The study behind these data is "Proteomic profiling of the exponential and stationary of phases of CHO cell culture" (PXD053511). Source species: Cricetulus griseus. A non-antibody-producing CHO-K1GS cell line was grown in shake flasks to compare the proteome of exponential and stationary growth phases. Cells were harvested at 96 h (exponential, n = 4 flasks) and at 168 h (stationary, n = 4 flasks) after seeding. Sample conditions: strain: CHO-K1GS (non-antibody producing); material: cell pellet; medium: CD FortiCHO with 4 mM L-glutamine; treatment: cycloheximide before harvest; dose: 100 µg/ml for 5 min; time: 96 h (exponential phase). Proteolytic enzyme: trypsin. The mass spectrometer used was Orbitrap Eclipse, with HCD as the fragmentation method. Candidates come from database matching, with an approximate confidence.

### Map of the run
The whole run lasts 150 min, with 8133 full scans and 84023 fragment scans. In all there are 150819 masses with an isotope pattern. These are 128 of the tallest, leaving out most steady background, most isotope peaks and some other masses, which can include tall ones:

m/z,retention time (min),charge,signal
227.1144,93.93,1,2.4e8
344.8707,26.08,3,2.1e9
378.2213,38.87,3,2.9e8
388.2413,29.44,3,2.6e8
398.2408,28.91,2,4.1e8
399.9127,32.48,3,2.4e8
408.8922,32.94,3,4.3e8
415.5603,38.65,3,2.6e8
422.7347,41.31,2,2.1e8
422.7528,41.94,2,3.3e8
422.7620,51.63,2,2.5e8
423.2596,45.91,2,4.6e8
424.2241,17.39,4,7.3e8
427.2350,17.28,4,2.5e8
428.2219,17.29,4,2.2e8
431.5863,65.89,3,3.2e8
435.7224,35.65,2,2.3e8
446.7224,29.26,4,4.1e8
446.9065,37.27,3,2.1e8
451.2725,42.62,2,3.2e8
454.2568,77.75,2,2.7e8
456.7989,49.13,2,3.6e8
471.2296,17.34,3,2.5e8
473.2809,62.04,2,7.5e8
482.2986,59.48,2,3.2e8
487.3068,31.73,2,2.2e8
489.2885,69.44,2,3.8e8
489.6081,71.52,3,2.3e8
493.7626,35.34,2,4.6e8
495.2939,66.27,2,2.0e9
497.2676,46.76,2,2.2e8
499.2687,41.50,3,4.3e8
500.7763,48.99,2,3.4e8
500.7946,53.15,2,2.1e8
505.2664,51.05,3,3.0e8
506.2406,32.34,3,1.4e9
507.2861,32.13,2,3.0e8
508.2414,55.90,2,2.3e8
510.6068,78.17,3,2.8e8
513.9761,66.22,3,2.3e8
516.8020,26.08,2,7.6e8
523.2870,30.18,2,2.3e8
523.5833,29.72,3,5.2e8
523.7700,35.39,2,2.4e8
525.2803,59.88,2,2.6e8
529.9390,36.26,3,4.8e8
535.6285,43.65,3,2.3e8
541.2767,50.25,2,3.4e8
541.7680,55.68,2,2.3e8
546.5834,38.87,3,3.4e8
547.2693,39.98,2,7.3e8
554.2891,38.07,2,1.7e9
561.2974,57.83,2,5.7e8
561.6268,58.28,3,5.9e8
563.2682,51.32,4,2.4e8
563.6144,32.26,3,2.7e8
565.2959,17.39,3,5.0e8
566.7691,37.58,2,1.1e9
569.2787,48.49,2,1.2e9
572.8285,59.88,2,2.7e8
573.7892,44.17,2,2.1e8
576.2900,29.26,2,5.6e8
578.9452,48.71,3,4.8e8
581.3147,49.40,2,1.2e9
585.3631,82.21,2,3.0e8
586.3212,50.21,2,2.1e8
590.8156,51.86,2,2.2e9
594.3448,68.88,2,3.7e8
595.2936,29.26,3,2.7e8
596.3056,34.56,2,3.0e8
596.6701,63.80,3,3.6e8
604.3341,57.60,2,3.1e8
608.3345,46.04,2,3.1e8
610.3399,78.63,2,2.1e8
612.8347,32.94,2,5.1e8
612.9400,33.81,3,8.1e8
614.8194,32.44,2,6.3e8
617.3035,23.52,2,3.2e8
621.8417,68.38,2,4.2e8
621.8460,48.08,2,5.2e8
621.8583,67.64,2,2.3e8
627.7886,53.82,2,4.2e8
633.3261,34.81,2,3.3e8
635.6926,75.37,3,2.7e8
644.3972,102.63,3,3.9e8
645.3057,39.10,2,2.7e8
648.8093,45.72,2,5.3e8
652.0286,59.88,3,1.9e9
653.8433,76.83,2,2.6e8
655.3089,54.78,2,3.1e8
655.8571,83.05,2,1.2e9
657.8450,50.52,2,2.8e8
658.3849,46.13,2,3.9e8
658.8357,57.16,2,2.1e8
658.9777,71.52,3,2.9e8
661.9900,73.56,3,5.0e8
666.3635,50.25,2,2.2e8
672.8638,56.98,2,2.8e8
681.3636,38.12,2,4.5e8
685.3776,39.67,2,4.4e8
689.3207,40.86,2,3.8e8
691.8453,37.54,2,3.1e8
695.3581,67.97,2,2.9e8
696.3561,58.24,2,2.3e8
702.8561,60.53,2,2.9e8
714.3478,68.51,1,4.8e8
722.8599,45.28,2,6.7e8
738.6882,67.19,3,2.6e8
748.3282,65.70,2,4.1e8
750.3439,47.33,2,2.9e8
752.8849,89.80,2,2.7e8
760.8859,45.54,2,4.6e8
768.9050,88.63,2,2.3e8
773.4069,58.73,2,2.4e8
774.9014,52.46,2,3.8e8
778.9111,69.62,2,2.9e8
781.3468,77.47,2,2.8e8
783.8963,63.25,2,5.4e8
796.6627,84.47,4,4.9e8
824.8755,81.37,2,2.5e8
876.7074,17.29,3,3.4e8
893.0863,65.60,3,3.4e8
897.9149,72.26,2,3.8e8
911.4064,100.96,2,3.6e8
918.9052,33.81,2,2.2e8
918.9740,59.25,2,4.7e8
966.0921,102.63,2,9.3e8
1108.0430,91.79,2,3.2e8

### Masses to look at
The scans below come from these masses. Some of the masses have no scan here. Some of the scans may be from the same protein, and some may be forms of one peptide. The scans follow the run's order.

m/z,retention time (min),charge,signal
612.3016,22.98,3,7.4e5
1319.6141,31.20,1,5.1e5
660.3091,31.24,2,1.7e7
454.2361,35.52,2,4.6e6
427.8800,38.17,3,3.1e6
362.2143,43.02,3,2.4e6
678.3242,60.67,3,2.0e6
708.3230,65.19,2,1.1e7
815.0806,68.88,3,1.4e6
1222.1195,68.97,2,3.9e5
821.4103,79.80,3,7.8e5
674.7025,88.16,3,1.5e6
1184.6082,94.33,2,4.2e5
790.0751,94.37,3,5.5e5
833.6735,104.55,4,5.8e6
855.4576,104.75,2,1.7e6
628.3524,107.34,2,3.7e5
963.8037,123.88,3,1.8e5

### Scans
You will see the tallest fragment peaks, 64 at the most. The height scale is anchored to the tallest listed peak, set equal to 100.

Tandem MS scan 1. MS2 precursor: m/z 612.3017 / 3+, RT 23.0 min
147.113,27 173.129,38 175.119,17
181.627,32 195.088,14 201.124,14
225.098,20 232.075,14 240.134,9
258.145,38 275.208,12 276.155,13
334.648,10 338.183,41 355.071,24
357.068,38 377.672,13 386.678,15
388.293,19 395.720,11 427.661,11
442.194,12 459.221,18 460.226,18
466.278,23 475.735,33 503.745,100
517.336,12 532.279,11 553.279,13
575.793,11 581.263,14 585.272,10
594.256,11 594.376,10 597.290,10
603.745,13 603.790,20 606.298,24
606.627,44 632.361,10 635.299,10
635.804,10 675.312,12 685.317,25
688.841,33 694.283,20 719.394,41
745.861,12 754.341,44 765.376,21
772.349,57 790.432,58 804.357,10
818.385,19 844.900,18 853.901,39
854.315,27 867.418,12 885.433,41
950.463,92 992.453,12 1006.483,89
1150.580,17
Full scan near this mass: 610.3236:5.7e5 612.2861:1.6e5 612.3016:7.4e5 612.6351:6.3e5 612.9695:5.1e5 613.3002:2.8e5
Peak labels: 147.113: y1 | 232.075: internal C(+57.02)A | 258.145: y2-H2O | 276.155: y2 | 334.648: b6-NH3(2+) | 377.672: b7-H2O(2+) | 386.678: b7(2+) | 395.720: y7(2+) | 442.194: b4-NH3 | 459.221: b4 | 475.735: y8(2+) | 517.336: y4 | 532.279: y9(2+) | 575.793: y10(2+) | 606.298: precursor-H2O(3+) | 606.627: precursor-NH3(3+) | 632.361: y5 | 685.317: b6 | 688.841: y12(2+) | 719.394: y6 | 745.861: y13(2+) | 754.341: b7-H2O | 772.349: b7 | 790.432: y7 | 844.900: b15(2+) | 853.901: y15(2+) | 867.418: b8-H2O | 885.433: b8 | 950.463: y8 | 1150.580: y10
Possible sequences:
#1 KSENPESIC(+57.02)ASDKIEK 99%
Probable co-eluting peptide: SLGASGGNSVPGSPAHGGGGGR (3+), giving 175.119: y1 | 201.124: b2 | 460.226: y6 | 597.290: y7 | 765.376: y9 | 1006.483: y12

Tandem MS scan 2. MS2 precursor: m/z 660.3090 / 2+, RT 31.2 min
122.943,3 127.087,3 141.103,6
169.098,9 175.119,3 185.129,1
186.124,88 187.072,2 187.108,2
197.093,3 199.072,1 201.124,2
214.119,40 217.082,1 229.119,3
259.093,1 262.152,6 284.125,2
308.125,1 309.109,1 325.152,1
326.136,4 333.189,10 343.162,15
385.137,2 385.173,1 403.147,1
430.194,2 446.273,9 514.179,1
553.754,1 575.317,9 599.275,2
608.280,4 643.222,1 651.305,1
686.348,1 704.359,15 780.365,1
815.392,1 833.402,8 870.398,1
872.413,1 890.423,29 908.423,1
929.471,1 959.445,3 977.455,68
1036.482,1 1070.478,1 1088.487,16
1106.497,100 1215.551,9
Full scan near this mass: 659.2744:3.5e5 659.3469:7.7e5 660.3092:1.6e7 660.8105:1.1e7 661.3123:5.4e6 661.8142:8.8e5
Peak labels: 175.119: y1 | 185.129: internal LA | 186.124: a2 | 187.072: internal GE | 197.093: b2-NH3 | 199.072: internal ES-H2O | 201.124: internal VE-CO | 214.119: b2 | 217.082: internal ES | 229.119: internal VE | 259.093: internal EE | 262.152: y2 | 325.152: b3-H2O | 326.136: b3-NH3 | 333.189: y3 | 343.162: b3 | 403.147: internal ESGE | 430.194: b4 | 446.273: y4 | 553.754: y10(2+) | 575.317: y5 | 651.305: precursor-H2O(2+) | 686.348: y6-H2O | 704.359: y6 | 815.392: y7-H2O | 833.402: y7 | 872.413: y8-H2O | 890.423: y8 | 959.445: y9-H2O | 977.455: y9 | 1088.487: y10-H2O | 1106.497: y10
Possible sequences:
#1 NVESGEEELASR 99%

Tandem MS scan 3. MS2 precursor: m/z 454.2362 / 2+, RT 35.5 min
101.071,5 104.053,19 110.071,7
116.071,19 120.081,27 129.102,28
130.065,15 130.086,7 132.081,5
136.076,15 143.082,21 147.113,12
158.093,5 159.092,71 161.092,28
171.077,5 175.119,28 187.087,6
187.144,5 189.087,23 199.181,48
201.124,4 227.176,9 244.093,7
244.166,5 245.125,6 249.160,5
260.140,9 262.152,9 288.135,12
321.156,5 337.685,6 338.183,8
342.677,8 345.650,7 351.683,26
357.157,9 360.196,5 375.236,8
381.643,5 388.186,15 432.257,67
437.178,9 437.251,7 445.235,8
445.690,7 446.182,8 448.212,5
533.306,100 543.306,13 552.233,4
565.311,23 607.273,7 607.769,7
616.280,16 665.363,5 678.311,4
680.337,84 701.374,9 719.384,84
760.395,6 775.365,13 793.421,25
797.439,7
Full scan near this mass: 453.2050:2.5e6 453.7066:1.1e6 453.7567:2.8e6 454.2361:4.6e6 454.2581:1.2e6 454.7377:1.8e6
Peak labels: 158.093: y1-NH3 | 159.092: immonium W | 161.092: a2 | 171.077: b2-H2O | 175.119: y1 | 189.087: b2 | 201.124: internal IS | 245.125: y2-NH3 | 260.140: internal TW-CO | 262.152: y2 | 288.135: internal TW | 351.683: y6-NH3(2+) | 357.157: b3-H2O | 360.196: y6(2+) | 375.236: y3 | 432.257: y4 | 445.235: precursor-H2O(2+) | 533.306: y5 | 701.374: y6-H2O | 719.384: y6
Possible sequences:
#1 STWTGISR 99%

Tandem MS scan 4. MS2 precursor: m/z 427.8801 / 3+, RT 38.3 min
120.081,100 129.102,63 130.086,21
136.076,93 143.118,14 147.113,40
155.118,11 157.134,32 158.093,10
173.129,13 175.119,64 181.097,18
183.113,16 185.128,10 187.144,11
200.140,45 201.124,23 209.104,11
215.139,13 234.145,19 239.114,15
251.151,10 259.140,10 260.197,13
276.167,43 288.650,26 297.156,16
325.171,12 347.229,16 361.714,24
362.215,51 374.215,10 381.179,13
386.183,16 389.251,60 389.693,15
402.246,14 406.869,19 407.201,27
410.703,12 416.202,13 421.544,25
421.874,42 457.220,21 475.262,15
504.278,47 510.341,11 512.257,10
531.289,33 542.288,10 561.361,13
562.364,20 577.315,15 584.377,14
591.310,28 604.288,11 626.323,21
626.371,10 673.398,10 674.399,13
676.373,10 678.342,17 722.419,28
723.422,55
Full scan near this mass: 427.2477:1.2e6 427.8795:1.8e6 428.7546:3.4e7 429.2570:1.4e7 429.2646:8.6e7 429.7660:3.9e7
Peak labels: 120.081: immonium F | 158.093: y1-NH3 | 175.119: y1 | 259.140: y2-NH3 | 276.167: y2 | 386.183: b3 | 389.251: y3 | 421.874: precursor-H2O(3+) | 457.220: b4 | 504.278: y4 | 591.310: y5 | 604.288: b5 | 678.342: y6
Possible sequences:
#1 FTHAFSSDLTR 99%

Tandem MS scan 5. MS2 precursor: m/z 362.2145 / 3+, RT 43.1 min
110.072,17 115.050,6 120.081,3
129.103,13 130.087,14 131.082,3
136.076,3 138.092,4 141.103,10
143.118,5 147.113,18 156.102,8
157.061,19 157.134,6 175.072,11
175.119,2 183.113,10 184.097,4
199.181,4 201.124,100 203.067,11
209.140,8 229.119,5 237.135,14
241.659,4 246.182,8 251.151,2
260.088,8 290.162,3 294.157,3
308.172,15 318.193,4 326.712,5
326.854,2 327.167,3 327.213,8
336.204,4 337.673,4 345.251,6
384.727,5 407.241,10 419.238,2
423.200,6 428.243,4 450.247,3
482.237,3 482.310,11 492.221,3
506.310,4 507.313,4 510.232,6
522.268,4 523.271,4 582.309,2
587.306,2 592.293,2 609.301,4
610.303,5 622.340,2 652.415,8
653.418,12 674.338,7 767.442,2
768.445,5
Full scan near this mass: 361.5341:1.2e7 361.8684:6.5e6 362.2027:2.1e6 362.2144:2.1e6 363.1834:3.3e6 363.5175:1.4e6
Peak labels: 110.072: immonium H | 120.081: immonium F | 157.134: a2 | 175.119: y1 | 294.157: y4(2+) | 337.673: y5(2+) | 450.247: y3 | 587.306: y4 | 674.338: y5
Possible sequences:
#1 ALLLSHQFR 70%
Probable co-eluting peptide: DLSDGIHVVK (3+), giving 147.113: y1 | 229.119: b2 | 246.182: y2 | 345.251: y3 | 482.310: y4 | 652.415: y6 | 767.442: y7

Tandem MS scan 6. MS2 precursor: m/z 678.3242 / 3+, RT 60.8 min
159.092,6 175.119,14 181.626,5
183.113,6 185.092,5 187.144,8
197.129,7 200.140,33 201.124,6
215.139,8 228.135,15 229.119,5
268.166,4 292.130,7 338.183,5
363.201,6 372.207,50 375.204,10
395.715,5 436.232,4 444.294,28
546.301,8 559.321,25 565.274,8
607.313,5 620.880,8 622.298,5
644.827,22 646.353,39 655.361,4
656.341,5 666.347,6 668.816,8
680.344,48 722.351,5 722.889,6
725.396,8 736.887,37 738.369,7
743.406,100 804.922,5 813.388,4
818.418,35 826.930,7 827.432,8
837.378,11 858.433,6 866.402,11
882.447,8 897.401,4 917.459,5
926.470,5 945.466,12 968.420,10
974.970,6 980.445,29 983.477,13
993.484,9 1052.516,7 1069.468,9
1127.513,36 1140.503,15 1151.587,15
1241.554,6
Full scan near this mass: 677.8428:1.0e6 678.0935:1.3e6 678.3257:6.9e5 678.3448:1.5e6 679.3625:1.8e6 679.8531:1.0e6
Peak labels: no ion series assigned
Possible sequences: no confident match
Seems to contain ions of: ITATMDDMLSTR (2+), giving 175.119: y1 | 215.139: b2 | 363.201: y3 | 722.351: y6 | 837.378: y7 | 968.420: y8 | 1069.468: y9 | 1140.503: y10 | 1241.554: y11

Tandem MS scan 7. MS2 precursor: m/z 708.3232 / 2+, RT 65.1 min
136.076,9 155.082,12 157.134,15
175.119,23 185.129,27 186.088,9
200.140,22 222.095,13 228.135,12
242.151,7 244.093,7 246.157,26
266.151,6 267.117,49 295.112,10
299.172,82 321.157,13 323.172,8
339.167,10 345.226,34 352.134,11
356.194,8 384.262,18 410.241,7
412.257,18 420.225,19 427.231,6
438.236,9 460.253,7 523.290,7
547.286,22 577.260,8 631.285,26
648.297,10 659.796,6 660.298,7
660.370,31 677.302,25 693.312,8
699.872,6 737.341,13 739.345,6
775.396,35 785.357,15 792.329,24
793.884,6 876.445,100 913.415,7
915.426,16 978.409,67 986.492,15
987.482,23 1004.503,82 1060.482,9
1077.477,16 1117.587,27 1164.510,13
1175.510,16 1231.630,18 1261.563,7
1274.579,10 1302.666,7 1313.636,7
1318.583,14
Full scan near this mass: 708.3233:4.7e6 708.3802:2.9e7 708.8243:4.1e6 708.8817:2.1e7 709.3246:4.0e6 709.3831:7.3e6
Peak labels: 155.082: b2 | 175.119: y1 | 321.157: b4-H2O | 339.167: b4 | 410.241: a5 | 420.225: b5-H2O | 438.236: b5 | 631.285: y10(2+) | 659.796: y11(2+) | 660.298: y11(2+) 13C | 677.302: y5 | 739.345: b7 | 792.329: y6 | 978.409: y7 | 1077.477: y8 | 1164.510: y9 | 1261.563: y10 | 1318.583: y11
Possible sequences:
#1 PGPSVWDSNWDR 99%

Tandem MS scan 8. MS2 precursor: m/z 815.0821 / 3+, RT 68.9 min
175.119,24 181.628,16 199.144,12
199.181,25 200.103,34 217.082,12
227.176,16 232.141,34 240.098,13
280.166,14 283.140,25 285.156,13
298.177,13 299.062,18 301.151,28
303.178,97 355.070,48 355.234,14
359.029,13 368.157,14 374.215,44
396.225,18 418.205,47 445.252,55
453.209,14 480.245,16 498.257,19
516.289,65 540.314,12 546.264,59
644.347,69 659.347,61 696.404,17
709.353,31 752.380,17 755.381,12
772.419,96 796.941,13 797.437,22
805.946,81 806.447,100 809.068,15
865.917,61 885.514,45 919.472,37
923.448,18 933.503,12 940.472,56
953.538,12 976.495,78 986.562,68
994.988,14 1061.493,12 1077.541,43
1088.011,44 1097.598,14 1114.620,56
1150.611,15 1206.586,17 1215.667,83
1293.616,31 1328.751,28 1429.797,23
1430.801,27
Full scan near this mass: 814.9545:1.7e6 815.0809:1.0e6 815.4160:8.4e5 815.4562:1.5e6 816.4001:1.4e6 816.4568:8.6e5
Peak labels: 175.119: y1 | 199.181: a2 | 200.103: internal QA | 217.082: internal SE | 227.176: b2 | 232.141: y2 | 280.166: internal PLS-H2O | 285.156: internal QGV | 298.177: internal PLS | 303.178: y3 | 355.234: b3 | 374.215: y4 | 445.252: y5 | 516.289: y6 | 540.314: b5 | 644.347: y7 | 696.404: b7 | 752.380: y15(2+) | 755.381: y8-NH3 | 809.068: precursor-H2O(3+) | 919.472: y9 | 923.448: b9-NH3 | 940.472: b9 | 976.495: y10 | 1077.541: y11 | 1150.611: b11 | 1206.586: y12 | 1293.616: y13
Possible sequences:
#1 IIQGQGVDEPLSETGFQQAAAAGR 99%

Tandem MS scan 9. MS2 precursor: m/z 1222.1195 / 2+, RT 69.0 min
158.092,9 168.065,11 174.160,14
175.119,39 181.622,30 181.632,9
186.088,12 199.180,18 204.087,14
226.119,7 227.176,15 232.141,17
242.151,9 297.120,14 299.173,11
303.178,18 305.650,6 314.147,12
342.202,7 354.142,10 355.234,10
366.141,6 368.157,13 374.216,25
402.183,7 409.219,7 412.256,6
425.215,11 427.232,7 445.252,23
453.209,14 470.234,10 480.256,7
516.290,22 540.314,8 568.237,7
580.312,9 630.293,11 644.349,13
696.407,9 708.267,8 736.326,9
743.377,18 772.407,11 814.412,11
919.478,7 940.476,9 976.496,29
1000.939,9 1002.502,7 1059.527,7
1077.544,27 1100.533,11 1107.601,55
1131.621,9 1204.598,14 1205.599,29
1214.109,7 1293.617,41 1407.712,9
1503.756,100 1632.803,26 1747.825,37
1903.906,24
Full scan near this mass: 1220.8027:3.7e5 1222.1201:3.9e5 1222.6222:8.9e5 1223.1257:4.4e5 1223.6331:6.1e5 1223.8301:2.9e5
The same neutral mass as scan 8, at another charge and at about the same time. Recurring here: scan 8's y4, y5, y6, y7, y9, y10, y11 and y13.
Peak labels: 158.092: y1-NH3 | 175.119: y1 | 186.088: internal QG | 199.180: a2 | 227.176: b2 | 232.141: y2 | 242.151: internal IQ | 299.173: internal IQG | 303.178: y3 | 314.147: internal QGQ | 355.234: b3 | 374.216: y4 | 412.256: b4 | 427.232: internal IQGQ | 445.252: y5 | 516.290: y6 | 540.314: b5 | 580.312: b6-NH3 | 644.349: y7 | 696.407: b7 | 743.377: y15-H2O(2+) | 772.407: y8 | 919.478: y9 | 940.476: b9 | 976.496: y10 | 1059.527: y11-H2O | 1077.544: y11 | 1293.617: y13 | 1503.756: y15 | 1632.803: y16 | 1747.825: y17 | 1903.906: y19
Possible sequences:
#1 IIQGQGVDEPLSETGFQQAAAAGR 99%

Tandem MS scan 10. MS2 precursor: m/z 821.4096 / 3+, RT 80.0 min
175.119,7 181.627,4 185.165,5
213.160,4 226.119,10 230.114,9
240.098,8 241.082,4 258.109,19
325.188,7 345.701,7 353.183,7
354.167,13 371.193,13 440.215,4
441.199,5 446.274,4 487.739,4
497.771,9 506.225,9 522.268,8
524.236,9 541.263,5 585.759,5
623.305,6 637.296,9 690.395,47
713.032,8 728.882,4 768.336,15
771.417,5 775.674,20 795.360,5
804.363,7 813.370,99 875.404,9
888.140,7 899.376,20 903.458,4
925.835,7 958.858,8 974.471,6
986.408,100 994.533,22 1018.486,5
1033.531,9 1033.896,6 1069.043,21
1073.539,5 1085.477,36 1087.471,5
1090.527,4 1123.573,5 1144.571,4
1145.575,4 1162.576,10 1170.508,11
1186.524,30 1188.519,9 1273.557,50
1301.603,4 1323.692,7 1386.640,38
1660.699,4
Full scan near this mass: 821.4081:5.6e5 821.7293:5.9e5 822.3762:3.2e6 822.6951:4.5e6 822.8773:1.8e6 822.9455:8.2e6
Peak labels: 446.274: y3 | 487.739: b9(2+) | 875.404: b8 | 903.458: y8 | 974.471: b9 | 1018.486: y9 | 1073.539: b10 | 1144.571: b11 | 1145.575: b11 13C | 1301.603: y12-NH3
Possible sequences:
#1 NRAPTGYDVVAQTADGVDADLWK 90%
Probable co-eluting peptide: QELSTVSMMDEFAR (2+), giving 175.119: y1 | 258.109: b2 | 371.193: b3 | 522.268: y4 | 637.296: y5 | 768.336: y6 | 899.376: y7 | 986.408: y8 | 1085.477: y9 | 1186.524: y10 | 1273.557: y11 | 1386.640: y12

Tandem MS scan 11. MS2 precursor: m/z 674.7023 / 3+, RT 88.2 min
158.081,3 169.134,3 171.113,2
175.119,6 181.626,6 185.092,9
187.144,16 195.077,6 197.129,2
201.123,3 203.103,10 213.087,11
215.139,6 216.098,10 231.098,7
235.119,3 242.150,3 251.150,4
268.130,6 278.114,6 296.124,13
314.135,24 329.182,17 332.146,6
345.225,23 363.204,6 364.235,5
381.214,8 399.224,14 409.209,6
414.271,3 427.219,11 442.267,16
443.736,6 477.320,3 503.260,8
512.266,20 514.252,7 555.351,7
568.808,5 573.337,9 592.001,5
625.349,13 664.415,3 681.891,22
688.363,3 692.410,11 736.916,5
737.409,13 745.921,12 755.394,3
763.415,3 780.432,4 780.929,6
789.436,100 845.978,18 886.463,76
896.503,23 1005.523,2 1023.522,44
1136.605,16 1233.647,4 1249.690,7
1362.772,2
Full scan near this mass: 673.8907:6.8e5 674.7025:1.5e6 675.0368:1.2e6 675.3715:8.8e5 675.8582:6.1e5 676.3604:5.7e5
Peak labels: 171.113: internal IG | 175.119: y1 | 187.144: internal TI-CO | 197.129: internal TI-H2O | 201.123: internal IS | 203.103: a2 | 213.087: b2-H2O | 215.139: internal TI | 216.098: internal SQ | 231.098: b2 | 235.119: internal HP | 242.150: internal QL | 251.150: internal IH | 314.135: b3-H2O | 329.182: internal ISQ | 332.146: b3 | 345.225: y3 | 364.235: internal LIH | 399.224: internal LDIG | 427.219: b4-H2O | 442.267: internal ISQL | 443.736: y8(2+) | 477.320: internal LLIH | 503.260: y9-H2O(2+) | 512.266: y9(2+) | 514.252: b5-H2O | 573.337: y5 | 625.349: y11(2+) | 681.891: y12(2+) | 688.363: y6 | 736.916: y13-H2O(2+) | 737.409: y13-NH3(2+) | 745.921: y13(2+) | 755.394: b7-H2O | 780.432: y14-H2O(2+) | 780.929: y14-NH3(2+) | 789.436: y14(2+) | 845.978: y15(2+) | 886.463: y8 | 896.503: y16(2+) | 1023.522: y9 | 1136.605: y10 | 1249.690: y11 | 1362.772: y12
Possible sequences:
#1 ETTISQLLIHPTDLDIGR 99%

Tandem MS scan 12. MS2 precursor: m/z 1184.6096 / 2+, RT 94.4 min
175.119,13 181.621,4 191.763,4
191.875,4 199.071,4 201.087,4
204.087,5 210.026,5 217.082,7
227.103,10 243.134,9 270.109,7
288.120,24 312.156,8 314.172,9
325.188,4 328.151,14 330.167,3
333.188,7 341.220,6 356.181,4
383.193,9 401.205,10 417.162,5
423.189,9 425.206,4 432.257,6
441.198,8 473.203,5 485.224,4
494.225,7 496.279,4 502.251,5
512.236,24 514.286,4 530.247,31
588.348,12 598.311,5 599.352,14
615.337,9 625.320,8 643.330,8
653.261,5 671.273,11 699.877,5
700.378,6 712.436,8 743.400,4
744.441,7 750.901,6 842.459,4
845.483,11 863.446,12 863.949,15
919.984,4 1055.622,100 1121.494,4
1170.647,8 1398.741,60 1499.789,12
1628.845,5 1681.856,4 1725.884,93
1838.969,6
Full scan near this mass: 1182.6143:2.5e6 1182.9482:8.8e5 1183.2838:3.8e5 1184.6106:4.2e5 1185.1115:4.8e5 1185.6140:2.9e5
Peak labels: 175.119: y1 | 199.071: internal SE-H2O | 201.087: internal EA | 217.082: internal SE | 227.103: internal PE | 243.134: b2 | 270.109: internal SEA-H2O | 288.120: internal SEA | 312.156: b3-H2O | 314.172: internal EAL | 328.151: internal PET | 330.167: b3 | 333.188: y3 | 401.205: internal LSEA | 425.206: internal PETP | 432.257: y4 | 441.198: b4-H2O | 502.251: a5 | 512.236: b5-H2O | 530.247: b5 | 588.348: y6 | 615.337: a6 | 625.320: b6-H2O | 643.330: b6 | 671.273: internal PETPMD | 699.877: y14(2+) | 700.378: y14(2+) 13C | 744.441: y8 | 845.483: y9 | 863.446: y17(2+) | 863.949: y17(2+) 13C | 919.984: y18(2+) | 1055.622: y11 | 1170.647: y12 | 1398.741: y14 | 1499.789: y15 | 1628.845: y16 | 1725.884: y17 | 1838.969: y18
Possible sequences:
#1 ELSEALPETPMDPITGVGVVASR 99%

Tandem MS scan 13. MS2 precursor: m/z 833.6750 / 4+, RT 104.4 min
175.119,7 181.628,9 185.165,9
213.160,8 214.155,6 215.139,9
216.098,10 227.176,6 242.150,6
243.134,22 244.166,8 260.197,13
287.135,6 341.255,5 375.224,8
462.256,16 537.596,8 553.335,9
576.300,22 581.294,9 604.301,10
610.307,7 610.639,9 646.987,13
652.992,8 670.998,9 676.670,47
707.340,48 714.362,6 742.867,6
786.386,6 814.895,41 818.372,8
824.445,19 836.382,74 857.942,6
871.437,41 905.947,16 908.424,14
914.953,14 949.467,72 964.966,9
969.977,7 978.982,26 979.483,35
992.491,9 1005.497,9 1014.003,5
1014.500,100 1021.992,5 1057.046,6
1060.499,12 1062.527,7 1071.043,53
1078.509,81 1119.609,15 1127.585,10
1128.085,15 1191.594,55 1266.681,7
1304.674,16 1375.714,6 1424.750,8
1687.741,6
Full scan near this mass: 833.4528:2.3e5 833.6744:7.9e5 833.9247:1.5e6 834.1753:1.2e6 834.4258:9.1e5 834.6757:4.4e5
Peak labels: no ion series assigned
Possible sequences: no reliable match

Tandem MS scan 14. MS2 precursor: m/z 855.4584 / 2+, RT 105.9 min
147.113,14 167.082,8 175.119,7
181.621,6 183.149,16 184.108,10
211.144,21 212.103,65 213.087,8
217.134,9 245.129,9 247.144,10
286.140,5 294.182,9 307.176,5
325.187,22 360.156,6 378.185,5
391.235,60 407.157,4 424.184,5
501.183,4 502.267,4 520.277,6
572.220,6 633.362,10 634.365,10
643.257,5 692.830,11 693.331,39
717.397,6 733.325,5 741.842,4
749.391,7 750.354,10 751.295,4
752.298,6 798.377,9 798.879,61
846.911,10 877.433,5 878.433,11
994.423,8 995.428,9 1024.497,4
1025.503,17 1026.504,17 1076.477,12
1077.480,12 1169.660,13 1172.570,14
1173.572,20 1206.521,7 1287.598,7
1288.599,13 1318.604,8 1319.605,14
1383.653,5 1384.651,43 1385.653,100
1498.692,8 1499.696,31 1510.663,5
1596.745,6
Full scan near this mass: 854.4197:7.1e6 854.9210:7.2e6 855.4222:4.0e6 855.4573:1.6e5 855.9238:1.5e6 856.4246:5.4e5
Peak labels: 147.113: y1 | 247.144: b2 | 378.185: b3 | 717.397: y6 | 1169.660: y10
Possible sequences:
#1 VFMYPELLPIC(+57.02)SLK 45%
Probable co-eluting peptide: IPNPDFFEDLEPFK (2+), giving 211.144: b2 | 294.182: y2 | 325.187: b3 | 391.235: y3 | 520.277: y4 | 633.362: y5 | 877.433: y7 | 1024.497: y8 | 1383.653: y11

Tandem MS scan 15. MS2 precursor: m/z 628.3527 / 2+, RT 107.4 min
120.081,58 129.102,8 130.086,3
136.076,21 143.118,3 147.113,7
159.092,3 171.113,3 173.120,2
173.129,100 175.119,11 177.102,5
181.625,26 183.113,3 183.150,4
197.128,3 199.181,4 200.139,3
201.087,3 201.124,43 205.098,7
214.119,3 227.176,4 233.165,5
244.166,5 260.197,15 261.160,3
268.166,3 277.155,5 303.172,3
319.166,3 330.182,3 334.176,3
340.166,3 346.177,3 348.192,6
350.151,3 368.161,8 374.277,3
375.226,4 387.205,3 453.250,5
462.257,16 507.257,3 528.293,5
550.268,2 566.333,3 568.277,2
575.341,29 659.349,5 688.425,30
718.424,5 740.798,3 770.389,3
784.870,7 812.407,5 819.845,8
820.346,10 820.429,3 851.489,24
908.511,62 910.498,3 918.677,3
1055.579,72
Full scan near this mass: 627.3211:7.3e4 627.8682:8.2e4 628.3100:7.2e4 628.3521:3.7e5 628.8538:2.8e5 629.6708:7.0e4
Peak labels: 120.081: immonium F | 129.102: y1-H2O | 130.086: y1-NH3 | 136.076: immonium Y | 147.113: y1 | 173.129: a2 | 177.102: internal FG-CO | 183.113: b2-H2O | 199.181: internal LL-CO | 201.124: b2 | 205.098: internal FG | 227.176: internal LL | 233.165: internal LF-CO | 260.197: y2 | 261.160: internal LF | 277.155: internal YL | 330.182: b3-H2O | 334.176: internal GYL | 348.192: b3 | 368.161: internal FGY | 375.226: y3 | 387.205: b4-H2O | 462.257: y4 | 528.293: y9(2+) | 550.268: b5-H2O | 568.277: b5 | 575.341: y5 | 688.425: y6 | 851.489: y7 | 908.511: y8 | 1055.579: y9
Possible sequences:
#1 SLFGYLLSDLK 99%

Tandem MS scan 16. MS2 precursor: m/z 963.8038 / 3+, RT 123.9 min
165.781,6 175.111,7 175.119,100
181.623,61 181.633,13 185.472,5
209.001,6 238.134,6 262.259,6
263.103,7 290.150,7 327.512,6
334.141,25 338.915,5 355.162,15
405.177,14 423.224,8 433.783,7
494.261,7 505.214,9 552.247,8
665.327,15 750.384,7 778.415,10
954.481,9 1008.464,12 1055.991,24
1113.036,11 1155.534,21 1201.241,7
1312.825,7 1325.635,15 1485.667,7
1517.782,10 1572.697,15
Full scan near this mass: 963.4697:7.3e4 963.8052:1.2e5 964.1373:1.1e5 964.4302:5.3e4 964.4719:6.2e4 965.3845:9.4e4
Peak labels: 263.103: b2 | 290.150: internal FAA | 334.141: b3 | 355.162: internal PEQ | 405.177: b4 | 423.224: y3 | 494.261: y4 | 552.247: b5 | 665.327: b6 | 750.384: y6 | 778.415: b7 | 1008.464: y8 | 1055.991: y18(2+) | 1155.534: y9 | 1325.635: y11 | 1485.667: y12 | 1572.697: y13
Possible sequences:
#1 DFAAFLLPEQALSC(+57.02)GLFEEQQAFEK via the M+1 peak 99%

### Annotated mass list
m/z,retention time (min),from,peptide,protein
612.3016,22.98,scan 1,KSENPESIC(+57.02)ASDKIEK,Upf3b
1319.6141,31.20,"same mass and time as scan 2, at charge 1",NVESGEEELASR,"Serine/threonine-protein phosphatase PGAM5, mitochondrial (G3HCD3)"
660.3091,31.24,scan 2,NVESGEEELASR,"Serine/threonine-protein phosphatase PGAM5, mitochondrial (G3HCD3)"
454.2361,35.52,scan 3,STWTGISR,"Serine/threonine-protein phosphatase PGAM5, mitochondrial (G3HCD3)"
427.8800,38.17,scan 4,FTHAFSSDLTR,Tigar
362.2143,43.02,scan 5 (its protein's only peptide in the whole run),ALLLSHQFR (uncertain),"Tmem201, if the peptide is right (rests on one peptide)"
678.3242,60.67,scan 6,no label,-
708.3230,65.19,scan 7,PGPSVWDSNWDR,"Serine/threonine-protein phosphatase PGAM5, mitochondrial (G3HCD3)"
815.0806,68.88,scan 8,IIQGQGVDEPLSETGFQQAAAAGR,Tigar
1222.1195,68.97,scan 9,IIQGQGVDEPLSETGFQQAAAAGR,Tigar
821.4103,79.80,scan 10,NRAPTGYDVVAQTADGVDADLWK,Multivesicular body subunit 12B (A0A9J7G8L4)
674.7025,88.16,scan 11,ETTISQLLIHPTDLDIGR,Kirrel1
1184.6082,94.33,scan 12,ELSEALPETPMDPITGVGVVASR,Multivesicular body subunit 12B (A0A9J7G8L4)
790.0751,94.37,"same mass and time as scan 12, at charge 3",ELSEALPETPMDPITGVGVVASR,Multivesicular body subunit 12B (A0A9J7G8L4)
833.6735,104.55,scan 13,no label,-
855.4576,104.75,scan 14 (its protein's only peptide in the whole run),VFMYPELLPIC(+57.02)SLK (only a guess),"GON-4-like protein (A0A9J7F1T6), if the peptide is right (rests on one peptide)"
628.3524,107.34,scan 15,SLFGYLLSDLK,Tigar
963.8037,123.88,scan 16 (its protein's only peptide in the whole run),DFAAFLLPEQALSC(+57.02)GLFEEQQAFEK via the M+1 peak,GON-4-like protein (A0A9J7F1T6) (rests on one peptide)

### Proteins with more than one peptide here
- Scans 2, 3 and 7: 3 peptides of Serine/threonine-protein phosphatase PGAM5, mitochondrial (I79_008141, G3HCD3). These scans cover residues 227-246 and 259-270 of its 471 residues.
- Scans 4, 8, 9 and 15: 3 peptides of Fructose-2,6-bisphosphatase TIGAR (Tigar, G3GUK0). These scans cover residues 21-44, 51-61 and 202-212 of its 266 residues.
- Scans 10 and 12: 2 peptides of Multivesicular body subunit 12B (LOC113836527, A0A9J7G8L4). These scans cover residues 34-79 of its 316 residues.